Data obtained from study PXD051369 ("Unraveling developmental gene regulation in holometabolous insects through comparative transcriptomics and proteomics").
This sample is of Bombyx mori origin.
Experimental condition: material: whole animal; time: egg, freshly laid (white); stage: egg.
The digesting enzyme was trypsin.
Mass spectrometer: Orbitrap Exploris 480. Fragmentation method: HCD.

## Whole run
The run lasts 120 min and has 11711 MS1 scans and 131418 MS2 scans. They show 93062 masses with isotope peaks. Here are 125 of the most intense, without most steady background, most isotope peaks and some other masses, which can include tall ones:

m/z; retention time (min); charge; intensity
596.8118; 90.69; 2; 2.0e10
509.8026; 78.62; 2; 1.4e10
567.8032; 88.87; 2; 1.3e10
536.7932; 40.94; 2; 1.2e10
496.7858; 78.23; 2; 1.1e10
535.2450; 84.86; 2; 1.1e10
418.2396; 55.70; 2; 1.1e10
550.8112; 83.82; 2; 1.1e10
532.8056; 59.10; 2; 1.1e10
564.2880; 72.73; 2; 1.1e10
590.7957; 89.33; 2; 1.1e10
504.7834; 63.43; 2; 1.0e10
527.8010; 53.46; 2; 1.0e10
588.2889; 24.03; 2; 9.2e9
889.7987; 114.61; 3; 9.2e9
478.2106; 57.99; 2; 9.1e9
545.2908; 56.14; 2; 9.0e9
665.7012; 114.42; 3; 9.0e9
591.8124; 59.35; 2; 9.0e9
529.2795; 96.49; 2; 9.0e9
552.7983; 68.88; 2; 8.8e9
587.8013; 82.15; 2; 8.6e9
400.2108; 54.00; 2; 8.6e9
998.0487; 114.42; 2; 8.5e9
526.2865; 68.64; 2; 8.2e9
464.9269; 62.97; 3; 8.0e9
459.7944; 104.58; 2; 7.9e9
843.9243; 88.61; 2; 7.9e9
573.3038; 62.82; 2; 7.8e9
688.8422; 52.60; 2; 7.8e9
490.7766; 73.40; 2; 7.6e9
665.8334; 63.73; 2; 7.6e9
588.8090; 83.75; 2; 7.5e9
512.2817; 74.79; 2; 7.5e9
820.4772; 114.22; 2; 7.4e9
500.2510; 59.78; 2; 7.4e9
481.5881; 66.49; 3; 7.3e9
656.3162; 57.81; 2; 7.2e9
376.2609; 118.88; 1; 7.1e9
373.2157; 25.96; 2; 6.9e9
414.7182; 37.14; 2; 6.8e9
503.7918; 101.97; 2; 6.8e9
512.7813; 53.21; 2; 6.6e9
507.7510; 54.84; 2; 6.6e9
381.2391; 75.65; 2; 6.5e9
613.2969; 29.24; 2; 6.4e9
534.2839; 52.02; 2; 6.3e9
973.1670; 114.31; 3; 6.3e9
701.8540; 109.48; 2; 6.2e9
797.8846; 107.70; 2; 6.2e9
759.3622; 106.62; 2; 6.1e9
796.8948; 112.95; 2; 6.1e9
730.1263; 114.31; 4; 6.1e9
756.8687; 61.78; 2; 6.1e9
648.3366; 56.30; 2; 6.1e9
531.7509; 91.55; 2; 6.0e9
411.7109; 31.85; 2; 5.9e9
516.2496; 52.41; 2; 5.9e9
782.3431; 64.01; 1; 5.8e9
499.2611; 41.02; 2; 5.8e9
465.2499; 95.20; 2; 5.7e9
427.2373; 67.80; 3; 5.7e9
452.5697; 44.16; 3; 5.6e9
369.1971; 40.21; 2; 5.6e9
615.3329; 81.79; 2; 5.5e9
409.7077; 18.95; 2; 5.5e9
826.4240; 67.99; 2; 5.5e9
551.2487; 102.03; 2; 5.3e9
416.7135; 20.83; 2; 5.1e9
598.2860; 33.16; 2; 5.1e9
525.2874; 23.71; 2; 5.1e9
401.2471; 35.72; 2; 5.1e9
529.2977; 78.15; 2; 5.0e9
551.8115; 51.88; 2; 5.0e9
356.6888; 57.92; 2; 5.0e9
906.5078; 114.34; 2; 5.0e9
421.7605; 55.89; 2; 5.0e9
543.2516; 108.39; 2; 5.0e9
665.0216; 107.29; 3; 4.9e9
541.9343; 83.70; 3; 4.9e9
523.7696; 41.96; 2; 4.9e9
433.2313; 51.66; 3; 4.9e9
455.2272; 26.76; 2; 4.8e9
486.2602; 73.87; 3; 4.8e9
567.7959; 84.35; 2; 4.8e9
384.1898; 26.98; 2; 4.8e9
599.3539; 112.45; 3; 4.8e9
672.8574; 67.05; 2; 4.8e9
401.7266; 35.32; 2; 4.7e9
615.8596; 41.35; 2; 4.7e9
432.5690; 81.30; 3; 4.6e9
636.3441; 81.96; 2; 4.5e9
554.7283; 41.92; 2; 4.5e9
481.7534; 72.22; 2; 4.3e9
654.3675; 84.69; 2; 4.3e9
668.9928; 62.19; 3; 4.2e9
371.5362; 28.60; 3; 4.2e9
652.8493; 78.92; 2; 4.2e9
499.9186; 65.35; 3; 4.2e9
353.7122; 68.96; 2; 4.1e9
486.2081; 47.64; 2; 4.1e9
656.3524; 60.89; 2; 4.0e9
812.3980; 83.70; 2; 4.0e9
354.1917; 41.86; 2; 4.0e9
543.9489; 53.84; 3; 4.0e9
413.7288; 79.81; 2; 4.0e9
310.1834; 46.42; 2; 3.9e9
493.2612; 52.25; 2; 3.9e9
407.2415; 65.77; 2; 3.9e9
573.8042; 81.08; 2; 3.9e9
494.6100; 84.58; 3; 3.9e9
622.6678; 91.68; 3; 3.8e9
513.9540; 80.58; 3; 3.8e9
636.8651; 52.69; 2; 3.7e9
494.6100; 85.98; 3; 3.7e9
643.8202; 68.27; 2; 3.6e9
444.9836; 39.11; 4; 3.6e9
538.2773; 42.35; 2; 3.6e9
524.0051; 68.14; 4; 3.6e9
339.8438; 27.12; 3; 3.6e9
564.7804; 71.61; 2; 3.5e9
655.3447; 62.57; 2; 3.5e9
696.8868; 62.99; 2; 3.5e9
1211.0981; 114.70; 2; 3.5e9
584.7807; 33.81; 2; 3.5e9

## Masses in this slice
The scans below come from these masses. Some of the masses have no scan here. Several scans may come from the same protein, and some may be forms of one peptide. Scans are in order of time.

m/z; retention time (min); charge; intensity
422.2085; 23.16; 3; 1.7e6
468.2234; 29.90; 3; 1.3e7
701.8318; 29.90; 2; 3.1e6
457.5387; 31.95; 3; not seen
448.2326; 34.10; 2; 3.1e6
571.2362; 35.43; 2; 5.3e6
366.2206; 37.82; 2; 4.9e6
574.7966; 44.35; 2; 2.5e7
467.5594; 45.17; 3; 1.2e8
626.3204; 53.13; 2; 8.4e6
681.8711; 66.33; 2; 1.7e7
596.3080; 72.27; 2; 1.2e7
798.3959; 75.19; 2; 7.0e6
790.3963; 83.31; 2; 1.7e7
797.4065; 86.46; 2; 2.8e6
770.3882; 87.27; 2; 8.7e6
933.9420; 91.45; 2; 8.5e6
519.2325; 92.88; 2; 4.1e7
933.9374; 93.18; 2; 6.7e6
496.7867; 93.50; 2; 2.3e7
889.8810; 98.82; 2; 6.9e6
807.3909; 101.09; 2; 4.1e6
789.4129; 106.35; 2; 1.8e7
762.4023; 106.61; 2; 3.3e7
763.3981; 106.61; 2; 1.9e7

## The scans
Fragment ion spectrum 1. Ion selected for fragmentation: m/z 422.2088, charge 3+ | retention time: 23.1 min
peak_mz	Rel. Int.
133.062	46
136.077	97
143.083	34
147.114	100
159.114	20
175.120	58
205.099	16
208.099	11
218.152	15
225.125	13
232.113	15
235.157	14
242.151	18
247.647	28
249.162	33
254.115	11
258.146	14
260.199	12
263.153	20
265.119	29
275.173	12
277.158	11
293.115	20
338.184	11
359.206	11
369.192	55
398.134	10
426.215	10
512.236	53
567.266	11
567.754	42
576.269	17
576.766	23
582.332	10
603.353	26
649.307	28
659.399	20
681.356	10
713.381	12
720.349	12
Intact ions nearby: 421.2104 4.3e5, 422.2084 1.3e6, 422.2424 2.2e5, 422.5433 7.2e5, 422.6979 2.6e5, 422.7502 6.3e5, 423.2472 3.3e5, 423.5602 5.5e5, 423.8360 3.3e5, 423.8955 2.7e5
Peak assignments: 136.077 -> imm(Y), 175.120 -> y1, 225.125 -> b2-NH3, 242.151 -> b2, 247.647 -> y3^2, 338.184 -> y2, 369.192 -> y6^2, 512.236 -> y9^2, 567.266 -> y10-H2O^2, 567.754 -> y10-NH3^2, 576.269 -> y10^2, 576.766 -> y10^2+i, 649.307 -> y5-NH3, 720.349 -> y6-NH3
Suggested sequence: IQGNDAGDRYR (firm)

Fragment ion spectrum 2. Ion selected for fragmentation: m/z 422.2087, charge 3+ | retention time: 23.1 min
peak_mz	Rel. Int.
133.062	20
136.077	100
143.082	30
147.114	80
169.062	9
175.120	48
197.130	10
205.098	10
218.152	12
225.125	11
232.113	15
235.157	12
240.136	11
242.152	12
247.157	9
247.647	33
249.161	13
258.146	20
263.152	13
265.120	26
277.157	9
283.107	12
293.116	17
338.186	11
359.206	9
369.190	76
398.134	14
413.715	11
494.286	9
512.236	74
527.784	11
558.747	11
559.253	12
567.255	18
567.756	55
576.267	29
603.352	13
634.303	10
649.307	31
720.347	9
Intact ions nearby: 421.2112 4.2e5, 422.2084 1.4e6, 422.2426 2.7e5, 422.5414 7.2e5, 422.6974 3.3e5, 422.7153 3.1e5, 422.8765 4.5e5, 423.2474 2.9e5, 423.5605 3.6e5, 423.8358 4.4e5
Same precursor as scan 1 and at about the same time. The peaks in common include scan 1's b2, y1, y2, y3^2, y6^2, y9^2 and y10^2.
Peak assignments: 136.077 -> imm(Y), 175.120 -> y1, 225.125 -> b2-NH3, 242.152 -> b2, 247.647 -> y3^2, 338.186 -> y2, 369.190 -> y6^2, 494.286 -> y3, 512.236 -> y9^2, 567.756 -> y10-NH3^2, 576.267 -> y10^2, 649.307 -> y5-NH3, 720.347 -> y6-NH3
Suggested sequence: IQGNDAGDRYR (firm)

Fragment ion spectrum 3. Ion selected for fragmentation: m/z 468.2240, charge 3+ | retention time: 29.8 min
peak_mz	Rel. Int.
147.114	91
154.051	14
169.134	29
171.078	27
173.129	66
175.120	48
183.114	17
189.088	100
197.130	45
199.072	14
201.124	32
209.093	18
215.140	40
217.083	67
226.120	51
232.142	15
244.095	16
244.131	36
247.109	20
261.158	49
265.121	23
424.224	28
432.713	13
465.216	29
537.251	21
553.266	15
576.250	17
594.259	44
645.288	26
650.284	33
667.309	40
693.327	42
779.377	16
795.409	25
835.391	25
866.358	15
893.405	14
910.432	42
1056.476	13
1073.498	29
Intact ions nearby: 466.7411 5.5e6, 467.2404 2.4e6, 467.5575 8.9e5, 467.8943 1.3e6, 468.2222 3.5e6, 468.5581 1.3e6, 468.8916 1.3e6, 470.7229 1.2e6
Peak assignments: 147.114 -> y1, 173.129 -> a2, 183.114 -> b2-H2O, 189.088 -> int(SE-CO), 199.072 -> int(SE-H2O), 201.124 -> b2, 217.083 -> int(SE), 244.095 -> int(NE), 244.131 -> y2-NH3, 261.158 -> y2, 424.224 -> y3, 537.251 -> y8^2, 553.266 -> y4, 645.288 -> y10^2, 650.284 -> y5-NH3, 667.309 -> y5, 795.409 -> y6, 893.405 -> y7-NH3, 910.432 -> y7, 1056.476 -> y8-NH3, 1073.498 -> y8
Suggested sequence: LSEYDKNEYNK (firm)

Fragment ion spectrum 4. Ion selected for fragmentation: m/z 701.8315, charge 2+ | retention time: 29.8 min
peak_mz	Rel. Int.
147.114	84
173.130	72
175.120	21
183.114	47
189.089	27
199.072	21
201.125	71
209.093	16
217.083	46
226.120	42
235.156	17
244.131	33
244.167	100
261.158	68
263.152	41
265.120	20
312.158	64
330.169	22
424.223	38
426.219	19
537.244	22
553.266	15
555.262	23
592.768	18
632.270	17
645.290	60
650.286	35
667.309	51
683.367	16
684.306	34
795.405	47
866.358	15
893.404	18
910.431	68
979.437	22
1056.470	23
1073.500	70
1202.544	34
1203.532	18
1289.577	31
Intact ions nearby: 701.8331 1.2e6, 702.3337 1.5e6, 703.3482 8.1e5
The same neutral mass as scan 3, at another charge and at about the same time. Recurring here: scan 3's y2, y3, y4, y5, y6, y7, y8 and y10^2.
Peak assignments: 147.114 -> y1, 173.130 -> a2, 183.114 -> b2-H2O, 189.089 -> int(SE-CO), 199.072 -> int(SE-H2O), 201.125 -> b2, 217.083 -> int(SE), 244.131 -> y2-NH3, 261.158 -> y2, 312.158 -> b3-H2O, 330.169 -> b3, 424.223 -> y3, 553.266 -> y4, 592.768 -> y9-H2O^2, 645.290 -> y10^2, 650.286 -> y5-NH3, 667.309 -> y5, 795.405 -> y6, 893.404 -> y7-NH3, 910.431 -> y7, 979.437 -> b8, 1056.470 -> y8-NH3, 1073.500 -> y8, 1202.544 -> y9, 1289.577 -> y10
Suggested sequence: LSEYDKNEYNK (firm)

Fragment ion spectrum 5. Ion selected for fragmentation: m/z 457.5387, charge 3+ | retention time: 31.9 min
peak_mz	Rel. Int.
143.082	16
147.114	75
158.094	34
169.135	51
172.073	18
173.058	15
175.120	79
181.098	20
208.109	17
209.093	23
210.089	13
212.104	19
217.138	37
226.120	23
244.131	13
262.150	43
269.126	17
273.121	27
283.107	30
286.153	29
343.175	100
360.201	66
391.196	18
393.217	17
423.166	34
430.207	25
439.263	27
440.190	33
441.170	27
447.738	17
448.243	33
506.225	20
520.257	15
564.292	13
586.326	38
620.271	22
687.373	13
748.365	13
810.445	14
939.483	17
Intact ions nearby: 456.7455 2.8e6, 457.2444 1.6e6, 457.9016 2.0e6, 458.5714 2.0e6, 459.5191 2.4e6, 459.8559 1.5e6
Peak assignments: 158.094 -> y1-NH3, 175.120 -> y1, 181.098 -> b3^2, 262.150 -> y2, 343.175 -> b3-H2O, 391.196 -> y3, 506.225 -> y4, 620.271 -> y5
Suggested sequence: TKMENFNDESR (good)

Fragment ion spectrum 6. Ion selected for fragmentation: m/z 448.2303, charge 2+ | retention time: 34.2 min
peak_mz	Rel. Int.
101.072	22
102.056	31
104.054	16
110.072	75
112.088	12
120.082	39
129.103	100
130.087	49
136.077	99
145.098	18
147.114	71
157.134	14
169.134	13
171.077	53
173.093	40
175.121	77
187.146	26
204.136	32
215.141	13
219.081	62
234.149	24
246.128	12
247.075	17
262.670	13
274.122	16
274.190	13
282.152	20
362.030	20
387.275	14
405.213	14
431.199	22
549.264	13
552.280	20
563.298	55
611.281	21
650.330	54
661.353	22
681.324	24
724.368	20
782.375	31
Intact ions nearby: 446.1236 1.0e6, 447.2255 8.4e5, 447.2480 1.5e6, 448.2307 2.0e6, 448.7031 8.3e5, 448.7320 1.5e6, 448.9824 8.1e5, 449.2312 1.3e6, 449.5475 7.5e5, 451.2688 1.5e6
Peak assignments: 102.056 -> imm(E), 120.082 -> imm(F), 129.103 -> y1-H2O, 130.087 -> y1-NH3, 147.114 -> y1, 187.146 -> a2, 215.141 -> b2, 234.149 -> y2, 405.213 -> y4, 552.280 -> y5, 681.324 -> y6, 782.375 -> y7
Suggested sequence: LTEFNGSK (firm)

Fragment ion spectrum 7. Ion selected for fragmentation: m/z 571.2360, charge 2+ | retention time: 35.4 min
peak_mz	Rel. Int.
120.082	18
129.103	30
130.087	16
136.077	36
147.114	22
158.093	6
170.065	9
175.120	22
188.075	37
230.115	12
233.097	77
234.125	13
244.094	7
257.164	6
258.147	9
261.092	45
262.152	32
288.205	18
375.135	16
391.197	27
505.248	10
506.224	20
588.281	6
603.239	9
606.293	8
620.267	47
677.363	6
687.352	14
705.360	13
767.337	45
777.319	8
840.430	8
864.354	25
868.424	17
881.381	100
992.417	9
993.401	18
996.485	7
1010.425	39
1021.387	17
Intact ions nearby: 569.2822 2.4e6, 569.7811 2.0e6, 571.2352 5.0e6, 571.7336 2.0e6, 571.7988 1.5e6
Relative to scan 5, the neutral mass is about 229.14 Da lighter. Recurring here: that scan's y1, y2, y3, y4 and y5.
Peak assignments: 120.082 -> imm(F), 158.093 -> y1-NH3, 175.120 -> y1, 233.097 -> a2, 244.094 -> int(EN), 261.092 -> b2, 262.152 -> y2, 375.135 -> b3, 391.197 -> y3, 506.224 -> y4, 603.239 -> y5-NH3, 620.267 -> y5, 767.337 -> y6, 864.354 -> y7-NH3, 881.381 -> y7, 992.417 -> y8-H2O, 993.401 -> y8-NH3, 1010.425 -> y8
Suggested sequence: MENFNDESR (firm)

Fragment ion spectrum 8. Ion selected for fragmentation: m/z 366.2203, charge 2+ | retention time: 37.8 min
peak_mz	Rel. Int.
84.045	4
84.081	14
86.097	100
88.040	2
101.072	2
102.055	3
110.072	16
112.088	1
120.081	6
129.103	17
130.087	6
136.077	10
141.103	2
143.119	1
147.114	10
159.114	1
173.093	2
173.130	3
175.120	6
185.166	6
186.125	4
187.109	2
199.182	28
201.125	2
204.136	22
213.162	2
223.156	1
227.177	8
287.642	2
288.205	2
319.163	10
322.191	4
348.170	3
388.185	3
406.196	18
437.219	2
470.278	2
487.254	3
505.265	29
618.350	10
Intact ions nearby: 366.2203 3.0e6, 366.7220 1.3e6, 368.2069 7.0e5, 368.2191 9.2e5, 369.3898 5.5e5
Peak assignments: 84.081 -> imm(K-NH3), 86.097 -> imm(L/I), 88.040 -> imm(D), 129.103 -> y1-H2O, 130.087 -> y1-NH3, 147.114 -> y1, 185.166 -> int(LV-CO), 186.125 -> y2-H2O, 187.109 -> y2-NH3, 199.182 -> a2, 204.136 -> y2, 213.162 -> int(LV), 227.177 -> b2, 319.163 -> y3, 388.185 -> y4-H2O, 406.196 -> y4, 487.254 -> y5-H2O, 505.265 -> y5, 618.350 -> y6
Suggested sequence: LLVSDGK (firm)

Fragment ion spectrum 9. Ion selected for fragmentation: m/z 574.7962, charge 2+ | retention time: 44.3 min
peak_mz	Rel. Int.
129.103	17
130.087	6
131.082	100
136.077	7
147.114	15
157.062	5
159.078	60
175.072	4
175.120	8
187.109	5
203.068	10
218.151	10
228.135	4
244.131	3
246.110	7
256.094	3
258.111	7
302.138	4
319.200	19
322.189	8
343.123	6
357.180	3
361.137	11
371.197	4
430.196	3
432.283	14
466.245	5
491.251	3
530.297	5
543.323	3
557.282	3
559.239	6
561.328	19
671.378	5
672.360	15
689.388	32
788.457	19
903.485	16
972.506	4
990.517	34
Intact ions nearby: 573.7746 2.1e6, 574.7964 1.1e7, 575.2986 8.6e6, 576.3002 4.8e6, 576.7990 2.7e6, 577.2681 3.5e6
Peak assignments: 129.103 -> y1-H2O, 130.087 -> y1-NH3, 131.082 -> a2, 147.114 -> y1, 159.078 -> b2, 175.072 -> int(SD-CO), 203.068 -> int(SD), 218.151 -> y2, 228.135 -> int(VQ), 246.110 -> b3, 258.111 -> int(QE), 302.138 -> int(SDV), 319.200 -> y3, 343.123 -> b4-H2O, 357.180 -> int(VQE), 361.137 -> b4, 371.197 -> int(QEL), 430.196 -> int(SDVQ), 432.283 -> y4, 543.323 -> y5-H2O, 561.328 -> y5, 671.378 -> y6-H2O, 672.360 -> y6-NH3, 689.388 -> y6, 788.457 -> y7, 903.485 -> y8, 972.506 -> y9-H2O, 990.517 -> y9
Suggested sequence: SASDVQELTAK (firm)

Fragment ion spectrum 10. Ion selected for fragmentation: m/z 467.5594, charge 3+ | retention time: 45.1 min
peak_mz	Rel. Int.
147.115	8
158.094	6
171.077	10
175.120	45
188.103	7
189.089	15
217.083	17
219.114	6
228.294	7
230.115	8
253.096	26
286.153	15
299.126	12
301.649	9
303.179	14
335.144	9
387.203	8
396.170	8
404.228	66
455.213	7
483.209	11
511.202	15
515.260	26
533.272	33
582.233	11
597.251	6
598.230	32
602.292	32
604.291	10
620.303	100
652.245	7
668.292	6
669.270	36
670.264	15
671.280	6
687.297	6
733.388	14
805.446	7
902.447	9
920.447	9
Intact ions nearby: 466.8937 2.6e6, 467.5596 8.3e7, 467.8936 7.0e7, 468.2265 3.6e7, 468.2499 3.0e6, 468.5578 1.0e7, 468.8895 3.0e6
Peak assignments: none made
Suggested sequence: unidentified

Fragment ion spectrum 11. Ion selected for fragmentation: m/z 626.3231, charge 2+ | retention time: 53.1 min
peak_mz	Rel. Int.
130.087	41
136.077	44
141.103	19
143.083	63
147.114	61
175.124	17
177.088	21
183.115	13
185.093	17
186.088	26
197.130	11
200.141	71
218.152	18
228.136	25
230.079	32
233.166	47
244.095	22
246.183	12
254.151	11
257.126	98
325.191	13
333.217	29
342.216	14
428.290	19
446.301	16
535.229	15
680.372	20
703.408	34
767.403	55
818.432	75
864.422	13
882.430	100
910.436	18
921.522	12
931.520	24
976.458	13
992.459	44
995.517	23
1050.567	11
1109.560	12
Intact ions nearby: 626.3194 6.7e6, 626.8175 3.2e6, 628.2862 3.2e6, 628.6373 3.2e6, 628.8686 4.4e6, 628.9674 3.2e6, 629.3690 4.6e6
Peak assignments: 130.087 -> y1-NH3, 143.083 -> b2, 147.114 -> y1, 186.088 -> int(AN), 200.141 -> int(NL-CO), 228.136 -> int(NL), 246.183 -> y2, 257.126 -> b3, 333.217 -> y3, 428.290 -> y4-H2O, 446.301 -> y4, 680.372 -> y6, 703.408 -> y7-CH4SO, 767.403 -> y7, 818.432 -> y8-CH4SO, 864.422 -> y8-H2O, 882.430 -> y8, 931.520 -> y9-CH4SO, 995.517 -> y9, 1109.560 -> y10
Suggested sequence: AANLDSSM(+15.99)LSVK (good)

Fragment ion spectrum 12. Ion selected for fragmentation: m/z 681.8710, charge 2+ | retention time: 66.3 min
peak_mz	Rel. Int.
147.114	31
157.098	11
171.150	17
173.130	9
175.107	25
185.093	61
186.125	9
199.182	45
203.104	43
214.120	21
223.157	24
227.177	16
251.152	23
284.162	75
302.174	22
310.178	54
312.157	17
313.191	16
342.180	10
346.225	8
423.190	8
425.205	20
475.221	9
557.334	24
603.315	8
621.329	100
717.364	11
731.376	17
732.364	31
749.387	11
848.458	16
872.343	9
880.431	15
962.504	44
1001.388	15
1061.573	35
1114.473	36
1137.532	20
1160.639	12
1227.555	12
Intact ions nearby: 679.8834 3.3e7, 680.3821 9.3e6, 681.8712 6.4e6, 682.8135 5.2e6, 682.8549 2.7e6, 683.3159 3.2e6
Peak assignments: 147.114 -> y1, 175.107 -> a2, 185.093 -> b2-H2O, 186.125 -> int(VN-CO), 203.104 -> b2, 214.120 -> int(VN), 284.162 -> b3-H2O, 302.174 -> b3, 310.178 -> y2, 312.157 -> int(PVD), 313.191 -> int(VVN), 342.180 -> int(NVQ), 425.205 -> y3, 475.221 -> int(PVDY), 603.315 -> y5-H2O, 621.329 -> y5, 731.376 -> y6-H2O, 732.364 -> y6-NH3, 749.387 -> y6, 848.458 -> y7, 962.504 -> y8, 1061.573 -> y9, 1160.639 -> y10
Suggested sequence: TTVVNVQPVDYK (firm)
Further peaks fit a co-eluting peptide: IIEQYC(+57.02)PEIAK, 2+, precursor 682.35. Ions: 227.177 -> b2, 557.334 -> y5, 717.364 -> y6, 880.431 -> y7, 1137.532 -> y9

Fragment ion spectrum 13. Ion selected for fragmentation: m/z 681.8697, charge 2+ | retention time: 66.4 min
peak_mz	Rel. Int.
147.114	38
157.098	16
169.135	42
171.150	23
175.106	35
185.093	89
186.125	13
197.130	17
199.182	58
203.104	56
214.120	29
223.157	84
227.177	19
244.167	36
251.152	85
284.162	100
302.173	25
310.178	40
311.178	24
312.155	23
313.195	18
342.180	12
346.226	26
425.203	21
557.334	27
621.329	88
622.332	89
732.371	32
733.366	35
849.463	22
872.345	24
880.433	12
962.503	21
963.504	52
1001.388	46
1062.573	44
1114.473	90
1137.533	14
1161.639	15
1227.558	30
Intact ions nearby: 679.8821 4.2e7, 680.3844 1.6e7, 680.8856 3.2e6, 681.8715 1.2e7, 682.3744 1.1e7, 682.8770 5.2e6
Same precursor as scan 12 and at about the same time. The peaks in common include scan 12's b2, b3, y1, y2, y3, y5 and y8.
Peak assignments: 147.114 -> y1, 169.135 -> int(PV-CO), 175.106 -> a2, 185.093 -> b2-H2O, 186.125 -> int(VN-CO), 197.130 -> int(PV), 203.104 -> b2, 214.120 -> int(VN), 284.162 -> b3-H2O, 302.173 -> b3, 310.178 -> y2, 312.155 -> int(PVD), 342.180 -> int(NVQ), 425.203 -> y3, 621.329 -> y5, 962.503 -> y8
Suggested sequence: TTVVNVQPVDYK (firm)

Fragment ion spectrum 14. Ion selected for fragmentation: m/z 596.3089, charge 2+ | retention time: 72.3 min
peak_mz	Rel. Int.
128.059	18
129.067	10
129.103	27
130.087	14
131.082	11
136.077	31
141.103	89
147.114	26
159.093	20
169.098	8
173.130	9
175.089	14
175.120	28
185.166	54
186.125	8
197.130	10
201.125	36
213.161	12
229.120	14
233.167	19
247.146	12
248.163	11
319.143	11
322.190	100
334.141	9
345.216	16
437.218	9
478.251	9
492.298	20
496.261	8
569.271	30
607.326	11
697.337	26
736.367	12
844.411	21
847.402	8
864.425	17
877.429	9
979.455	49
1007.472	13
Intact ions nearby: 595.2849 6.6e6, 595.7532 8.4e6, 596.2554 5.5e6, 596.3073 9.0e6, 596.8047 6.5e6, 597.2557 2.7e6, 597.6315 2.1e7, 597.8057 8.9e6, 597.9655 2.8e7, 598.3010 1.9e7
Peak assignments: 175.120 -> y1, 185.166 -> a2, 213.161 -> b2, 322.190 -> y2, 492.298 -> y4, 607.326 -> y5, 736.367 -> y6, 847.402 -> y7-NH3, 864.425 -> y7, 979.455 -> y8
Suggested sequence: LVDQEN(+0.98)GLFR (firm)

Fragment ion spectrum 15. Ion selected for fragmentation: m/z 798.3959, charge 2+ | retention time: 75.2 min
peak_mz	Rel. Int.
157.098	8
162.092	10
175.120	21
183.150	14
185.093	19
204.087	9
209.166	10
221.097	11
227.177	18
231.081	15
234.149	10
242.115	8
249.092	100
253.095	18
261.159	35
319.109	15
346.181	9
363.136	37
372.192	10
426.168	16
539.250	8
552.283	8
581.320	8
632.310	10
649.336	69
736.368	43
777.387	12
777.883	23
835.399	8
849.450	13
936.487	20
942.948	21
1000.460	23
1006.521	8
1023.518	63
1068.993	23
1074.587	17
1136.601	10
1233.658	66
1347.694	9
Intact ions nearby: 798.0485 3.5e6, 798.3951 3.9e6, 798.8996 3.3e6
Peak assignments: 185.093 -> b2-CH4SO, 221.097 -> a2, 231.081 -> b2-H2O, 249.092 -> b2, 261.159 -> y2, 363.136 -> b3, 372.192 -> y3-NH3, 552.283 -> y4, 632.310 -> y5-NH3, 649.336 -> y5, 736.368 -> y6, 849.450 -> y7, 936.487 -> y8, 1023.518 -> y9, 1136.601 -> y10, 1233.658 -> y11, 1347.694 -> y12
Suggested sequence: M(+15.99)TNPISSLSPYQNK (firm)

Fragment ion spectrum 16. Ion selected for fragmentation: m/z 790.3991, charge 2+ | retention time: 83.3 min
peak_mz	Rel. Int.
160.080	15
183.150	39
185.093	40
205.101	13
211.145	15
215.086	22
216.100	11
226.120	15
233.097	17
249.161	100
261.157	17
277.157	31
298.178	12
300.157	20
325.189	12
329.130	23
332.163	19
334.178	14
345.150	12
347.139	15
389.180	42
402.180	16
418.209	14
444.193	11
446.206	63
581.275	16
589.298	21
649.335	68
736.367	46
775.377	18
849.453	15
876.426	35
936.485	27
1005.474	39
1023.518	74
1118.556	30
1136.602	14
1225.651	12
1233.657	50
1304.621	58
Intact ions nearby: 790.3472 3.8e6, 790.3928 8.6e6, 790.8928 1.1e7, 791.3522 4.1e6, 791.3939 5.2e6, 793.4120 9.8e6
Against scan 15, this peptide measures about 15.99 Da lighter. The peaks in common include scan 15's y2, y5, y6, y7, y8, y9, y10 and y11. Shifted by that mass: that scan's b2 to 233.097, b3 to 347.139.
Peak assignments: 205.101 -> a2, 215.086 -> b2-H2O, 233.097 -> b2, 261.157 -> y2, 298.178 -> int(PIS), 325.189 -> int(NPI), 329.130 -> b3-H2O, 347.139 -> b3, 444.193 -> b4, 649.335 -> y5, 736.367 -> y6, 849.453 -> y7, 936.485 -> y8, 1023.518 -> y9, 1136.602 -> y10, 1233.657 -> y11
Suggested sequence: MTNPISSLSPYQNK (firm)

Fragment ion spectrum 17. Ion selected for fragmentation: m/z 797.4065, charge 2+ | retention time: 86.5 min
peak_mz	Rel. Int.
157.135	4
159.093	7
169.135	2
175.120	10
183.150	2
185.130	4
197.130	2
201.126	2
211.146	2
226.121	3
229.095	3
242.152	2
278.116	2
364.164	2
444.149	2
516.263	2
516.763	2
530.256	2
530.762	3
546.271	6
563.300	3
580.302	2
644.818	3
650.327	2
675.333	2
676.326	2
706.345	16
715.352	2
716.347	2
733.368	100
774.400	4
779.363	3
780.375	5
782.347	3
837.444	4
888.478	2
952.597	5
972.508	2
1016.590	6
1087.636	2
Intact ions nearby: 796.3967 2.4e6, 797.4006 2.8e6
Peak assignments: 229.095 -> b3, 676.326 -> y6-NH3, 1016.590 -> y9, 1087.636 -> y10
Suggested sequence: GGNYDAPIIQM(+15.99)LGTK (tentative)

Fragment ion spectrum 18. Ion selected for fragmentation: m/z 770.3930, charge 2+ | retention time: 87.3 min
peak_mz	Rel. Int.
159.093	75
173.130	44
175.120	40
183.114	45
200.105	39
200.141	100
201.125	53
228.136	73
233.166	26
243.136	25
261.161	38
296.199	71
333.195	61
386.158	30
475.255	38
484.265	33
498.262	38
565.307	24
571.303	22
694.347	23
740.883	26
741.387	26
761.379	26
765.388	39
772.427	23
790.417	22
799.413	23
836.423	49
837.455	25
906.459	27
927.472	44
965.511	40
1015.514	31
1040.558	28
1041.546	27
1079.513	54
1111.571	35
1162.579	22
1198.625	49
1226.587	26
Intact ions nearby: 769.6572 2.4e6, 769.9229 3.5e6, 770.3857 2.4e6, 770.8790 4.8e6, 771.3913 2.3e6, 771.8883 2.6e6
Peak assignments: 173.130 -> a2, 183.114 -> b2-H2O, 201.125 -> b2, 296.199 -> b3-H2O, 565.307 -> y5, 694.347 -> y6, 761.379 -> precursor-H2O^2, 765.388 -> y7, 772.427 -> y8-CH4SO, 836.423 -> y8, 1015.514 -> y10-CH4SO, 1079.513 -> y10, 1162.579 -> y11-CH4SO, 1226.587 -> y11
Suggested sequence: VTLFNEAAETM(+15.99)LGK (firm)

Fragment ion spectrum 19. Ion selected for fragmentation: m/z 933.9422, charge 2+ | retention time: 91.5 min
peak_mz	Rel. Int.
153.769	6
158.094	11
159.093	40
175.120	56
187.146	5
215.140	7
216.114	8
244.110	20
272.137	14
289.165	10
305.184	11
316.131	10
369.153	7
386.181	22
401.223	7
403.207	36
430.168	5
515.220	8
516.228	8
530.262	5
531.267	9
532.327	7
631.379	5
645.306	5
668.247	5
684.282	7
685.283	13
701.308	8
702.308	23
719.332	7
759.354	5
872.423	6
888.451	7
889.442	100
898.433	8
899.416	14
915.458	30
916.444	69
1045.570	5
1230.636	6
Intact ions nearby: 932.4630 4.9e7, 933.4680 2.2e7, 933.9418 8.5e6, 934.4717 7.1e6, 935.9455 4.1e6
Peak assignments: 159.093 -> imm(W), 216.114 -> a2, 244.110 -> b2, 305.184 -> y3, 631.379 -> y6, 1045.570 -> y10, 1230.636 -> y13
Suggested sequence: GWYDNGGADADIVNISAK via the M+1 peak (fair); or GWYDN(+0.98)GGADADIVNISAK (speculative)

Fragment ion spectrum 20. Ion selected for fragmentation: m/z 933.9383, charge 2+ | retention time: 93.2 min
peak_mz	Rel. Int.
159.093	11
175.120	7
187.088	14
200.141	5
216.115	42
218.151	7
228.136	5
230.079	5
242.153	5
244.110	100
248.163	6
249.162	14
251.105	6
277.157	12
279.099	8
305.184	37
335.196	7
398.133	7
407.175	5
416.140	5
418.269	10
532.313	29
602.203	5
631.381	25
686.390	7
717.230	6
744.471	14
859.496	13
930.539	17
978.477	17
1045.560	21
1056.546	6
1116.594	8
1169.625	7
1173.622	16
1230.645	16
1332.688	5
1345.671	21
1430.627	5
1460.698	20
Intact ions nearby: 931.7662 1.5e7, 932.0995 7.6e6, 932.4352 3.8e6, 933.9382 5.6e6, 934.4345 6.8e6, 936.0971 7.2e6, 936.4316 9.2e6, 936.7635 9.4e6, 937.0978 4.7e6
Peak assignments: 159.093 -> imm(W), 200.141 -> y2-H2O, 216.115 -> a2, 218.151 -> y2, 228.136 -> int(NI), 230.079 -> int(N(+0.98)GG), 244.110 -> b2, 251.105 -> int(YD-CO), 279.099 -> int(YD), 305.184 -> y3, 407.175 -> b3, 418.269 -> y4, 532.313 -> y5, 631.381 -> y6, 744.471 -> y7, 859.496 -> y8, 930.539 -> y9, 1045.560 -> y10, 1116.594 -> y11, 1173.622 -> y12, 1230.645 -> y13, 1345.671 -> y14, 1460.698 -> y15
Suggested sequence: GWYDN(+0.98)GGADADIVNISAK (firm)

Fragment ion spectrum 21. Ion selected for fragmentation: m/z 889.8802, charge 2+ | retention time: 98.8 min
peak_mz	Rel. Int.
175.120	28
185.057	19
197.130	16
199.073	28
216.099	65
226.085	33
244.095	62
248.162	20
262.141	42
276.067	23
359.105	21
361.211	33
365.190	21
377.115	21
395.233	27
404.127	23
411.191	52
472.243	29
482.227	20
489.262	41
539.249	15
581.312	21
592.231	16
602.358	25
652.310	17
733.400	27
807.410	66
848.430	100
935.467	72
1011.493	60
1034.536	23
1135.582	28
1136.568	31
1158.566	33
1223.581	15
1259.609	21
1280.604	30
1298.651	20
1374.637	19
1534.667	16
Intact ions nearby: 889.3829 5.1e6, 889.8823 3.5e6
Peak assignments: 216.099 -> a2, 226.085 -> b2-H2O, 244.095 -> b2, 262.141 -> y2, 276.067 -> int(C(+57.02)D), 359.105 -> int(C(+57.02)DT-H2O), 361.211 -> y3, 377.115 -> int(C(+57.02)DT), 404.127 -> b3, 472.243 -> y4-NH3, 602.358 -> y5, 733.400 -> y6, 848.430 -> y7, 1011.493 -> y8, 1158.566 -> y9, 1259.609 -> y10, 1374.637 -> y11, 1534.667 -> y12
Suggested sequence: NEC(+57.02)DTFYDMIQVDK via the M+1 peak (firm)

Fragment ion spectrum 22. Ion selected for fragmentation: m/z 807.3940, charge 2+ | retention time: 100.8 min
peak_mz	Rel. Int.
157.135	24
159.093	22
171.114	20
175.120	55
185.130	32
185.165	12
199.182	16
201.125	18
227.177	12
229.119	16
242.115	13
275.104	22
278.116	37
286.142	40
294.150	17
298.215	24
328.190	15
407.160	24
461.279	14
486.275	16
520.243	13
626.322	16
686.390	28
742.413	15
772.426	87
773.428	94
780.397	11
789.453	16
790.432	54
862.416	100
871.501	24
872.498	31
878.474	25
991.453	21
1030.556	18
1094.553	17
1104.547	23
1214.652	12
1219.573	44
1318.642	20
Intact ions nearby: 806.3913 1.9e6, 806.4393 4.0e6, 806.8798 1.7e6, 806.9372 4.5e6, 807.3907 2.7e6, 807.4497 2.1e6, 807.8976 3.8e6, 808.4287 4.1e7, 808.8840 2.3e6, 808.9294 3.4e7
Peak assignments: 275.104 -> b2-H2O, 294.150 -> y2, 407.160 -> b3, 520.243 -> b4, 878.474 -> y8, 1030.556 -> y10-CH4SO, 1094.553 -> y10
Suggested sequence: (+42.01)-SYNLSEGALETIM(+15.99)K (good)
Further peaks fit a co-eluting peptide: AVDLDNLVPVDTNVK, 2+, precursor 806.44. Ions: 171.114 -> b2, 286.142 -> b3, 461.279 -> y4, 772.426 -> y7, 871.501 -> y8

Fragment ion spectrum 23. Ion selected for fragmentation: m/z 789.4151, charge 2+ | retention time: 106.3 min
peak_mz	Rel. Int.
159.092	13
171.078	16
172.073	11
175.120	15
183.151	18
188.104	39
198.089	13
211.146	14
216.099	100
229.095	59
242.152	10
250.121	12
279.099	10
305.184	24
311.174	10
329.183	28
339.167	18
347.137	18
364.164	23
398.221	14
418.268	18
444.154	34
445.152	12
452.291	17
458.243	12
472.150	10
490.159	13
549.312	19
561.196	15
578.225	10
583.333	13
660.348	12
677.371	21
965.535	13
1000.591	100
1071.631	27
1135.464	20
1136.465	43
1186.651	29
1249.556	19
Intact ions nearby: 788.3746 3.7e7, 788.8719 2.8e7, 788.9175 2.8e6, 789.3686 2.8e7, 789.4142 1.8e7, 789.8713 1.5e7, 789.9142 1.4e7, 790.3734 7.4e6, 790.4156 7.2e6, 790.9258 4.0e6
Peak assignments: 229.095 -> b3, 305.184 -> y3, 418.268 -> y4, 452.291 -> int(PIIQ), 490.159 -> b5-NH3, 549.312 -> y5, 561.196 -> b6-NH3, 578.225 -> b6, 583.333 -> int(PIIQM), 660.348 -> y6-NH3, 677.371 -> y6, 1000.591 -> y9, 1071.631 -> y10, 1186.651 -> y11
Suggested sequence: GGNYDAPIIQMLGTK (good)

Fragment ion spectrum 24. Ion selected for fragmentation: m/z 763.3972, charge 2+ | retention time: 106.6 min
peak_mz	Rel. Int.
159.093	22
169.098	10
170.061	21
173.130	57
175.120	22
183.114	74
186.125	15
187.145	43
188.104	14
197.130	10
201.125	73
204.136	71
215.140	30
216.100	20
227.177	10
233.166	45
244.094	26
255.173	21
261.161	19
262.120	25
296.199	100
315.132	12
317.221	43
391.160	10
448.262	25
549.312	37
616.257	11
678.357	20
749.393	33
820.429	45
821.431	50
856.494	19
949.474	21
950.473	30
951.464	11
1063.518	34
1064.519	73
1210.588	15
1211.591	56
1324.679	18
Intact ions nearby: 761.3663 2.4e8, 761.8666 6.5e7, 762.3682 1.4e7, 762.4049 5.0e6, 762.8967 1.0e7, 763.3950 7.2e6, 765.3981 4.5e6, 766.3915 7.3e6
Peak assignments: 173.130 -> a2, 183.114 -> b2-H2O, 186.125 -> y2-H2O, 187.145 -> int(TL-CO), 197.130 -> int(TL-H2O), 201.125 -> b2, 204.136 -> y2, 215.140 -> int(TL), 216.100 -> int(NE-CO), 233.166 -> int(LF-CO), 244.094 -> int(NE), 261.161 -> int(LF), 262.120 -> int(FN), 296.199 -> b3-H2O, 315.132 -> int(NEA), 317.221 -> y3, 448.262 -> y4, 549.312 -> y5, 678.357 -> y6, 749.393 -> y7, 820.429 -> y8, 821.431 -> y8+i, 949.474 -> y9, 950.473 -> y9+i, 1063.518 -> y10, 1064.519 -> y10+i, 1210.588 -> y11, 1211.591 -> y11+i
Suggested sequence: VTLFNEAAETMLGK via the M+2 peak (firm)

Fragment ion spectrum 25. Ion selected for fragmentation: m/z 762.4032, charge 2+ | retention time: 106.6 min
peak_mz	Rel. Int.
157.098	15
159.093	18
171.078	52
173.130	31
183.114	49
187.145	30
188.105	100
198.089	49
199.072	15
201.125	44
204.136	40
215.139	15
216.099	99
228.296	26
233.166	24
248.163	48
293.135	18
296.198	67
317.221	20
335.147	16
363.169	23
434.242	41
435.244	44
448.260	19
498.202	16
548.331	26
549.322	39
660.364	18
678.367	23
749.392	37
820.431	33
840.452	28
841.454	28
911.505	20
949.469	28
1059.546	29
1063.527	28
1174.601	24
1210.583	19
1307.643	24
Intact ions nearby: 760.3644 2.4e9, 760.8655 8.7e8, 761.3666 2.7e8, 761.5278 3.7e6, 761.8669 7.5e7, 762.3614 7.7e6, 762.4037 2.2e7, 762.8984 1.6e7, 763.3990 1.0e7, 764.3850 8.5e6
Relative to scan 18, the neutral mass is about 15.98 Da lighter. The peaks in common include scan 18's b2. Shifted by that mass: that scan's y7 to 749.392, y8 to 820.431, y10 to 1063.527, y11 to 1210.583.
Peak assignments: 173.130 -> a2, 183.114 -> b2-H2O, 201.125 -> b2, 204.136 -> y2, 296.198 -> b3-H2O, 317.221 -> y3, 448.260 -> y4, 749.392 -> y7, 820.431 -> y8, 949.469 -> y9, 1063.527 -> y10, 1210.583 -> y11
Suggested sequence: VTLFNEAAETMLGK (good)

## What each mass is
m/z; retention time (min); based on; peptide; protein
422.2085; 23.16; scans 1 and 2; IQGNDAGDRYR; BmRPA1
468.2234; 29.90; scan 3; LSEYDKNEYNK; BmRPA1
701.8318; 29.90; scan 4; LSEYDKNEYNK; BmRPA1
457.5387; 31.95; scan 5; TKMENFNDESR; BmRPA1
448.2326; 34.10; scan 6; LTEFNGSK; BmRPA1
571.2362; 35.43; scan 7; MENFNDESR; BmRPA1
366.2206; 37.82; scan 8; LLVSDGK; BmRPA1
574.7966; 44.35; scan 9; SASDVQELTAK; BmRPA1
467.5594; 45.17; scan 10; unlabelled; -
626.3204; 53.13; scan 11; AANLDSSM(+15.99)LSVK; BmRPA1
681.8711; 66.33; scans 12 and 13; TTVVNVQPVDYK; BmRPA1
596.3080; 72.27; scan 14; LVDQEN(+0.98)GLFR; BmRPA1
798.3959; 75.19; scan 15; M(+15.99)TNPISSLSPYQNK; BmRPA1
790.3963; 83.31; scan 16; MTNPISSLSPYQNK; BmRPA1
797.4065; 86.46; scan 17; GGNYDAPIIQM(+15.99)LGTK (uncertain); BmRPA1, if the peptide is right
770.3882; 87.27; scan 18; VTLFNEAAETM(+15.99)LGK; BmRPA1
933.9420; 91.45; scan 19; GWYDNGGADADIVNISAK via the M+1 peak (uncertain); BmRPA1, if the peptide is right
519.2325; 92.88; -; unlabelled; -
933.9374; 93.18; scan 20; GWYDN(+0.98)GGADADIVNISAK; BmRPA1
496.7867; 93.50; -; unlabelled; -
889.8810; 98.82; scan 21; NEC(+57.02)DTFYDMIQVDK via the M+1 peak; BmRPA1
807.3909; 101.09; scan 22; (+42.01)-SYNLSEGALETIM(+15.99)K; BmRPA1
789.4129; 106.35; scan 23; GGNYDAPIIQMLGTK; BmRPA1
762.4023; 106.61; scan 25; VTLFNEAAETMLGK; BmRPA1
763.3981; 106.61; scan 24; VTLFNEAAETMLGK via the M+2 peak; BmRPA1

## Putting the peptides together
- Scans 1, 2, 3, 4, 5, 6, 7, 8, 9, 11, 12, 13, 14, 15, 16, 18, 20, 21, 22, 23, 24 and 25: 16 peptides of Replication protein A subunit (BmRPA1, Q5TLD3). These scans cover residues 2-30, 32-49, 150-175, 219-232, 305-315, 363-370, 394-411, 470-479, 509-522, 530-540, 556-566 and 569-580 of its 598 residues. Scans 17 and 19 may belong here too.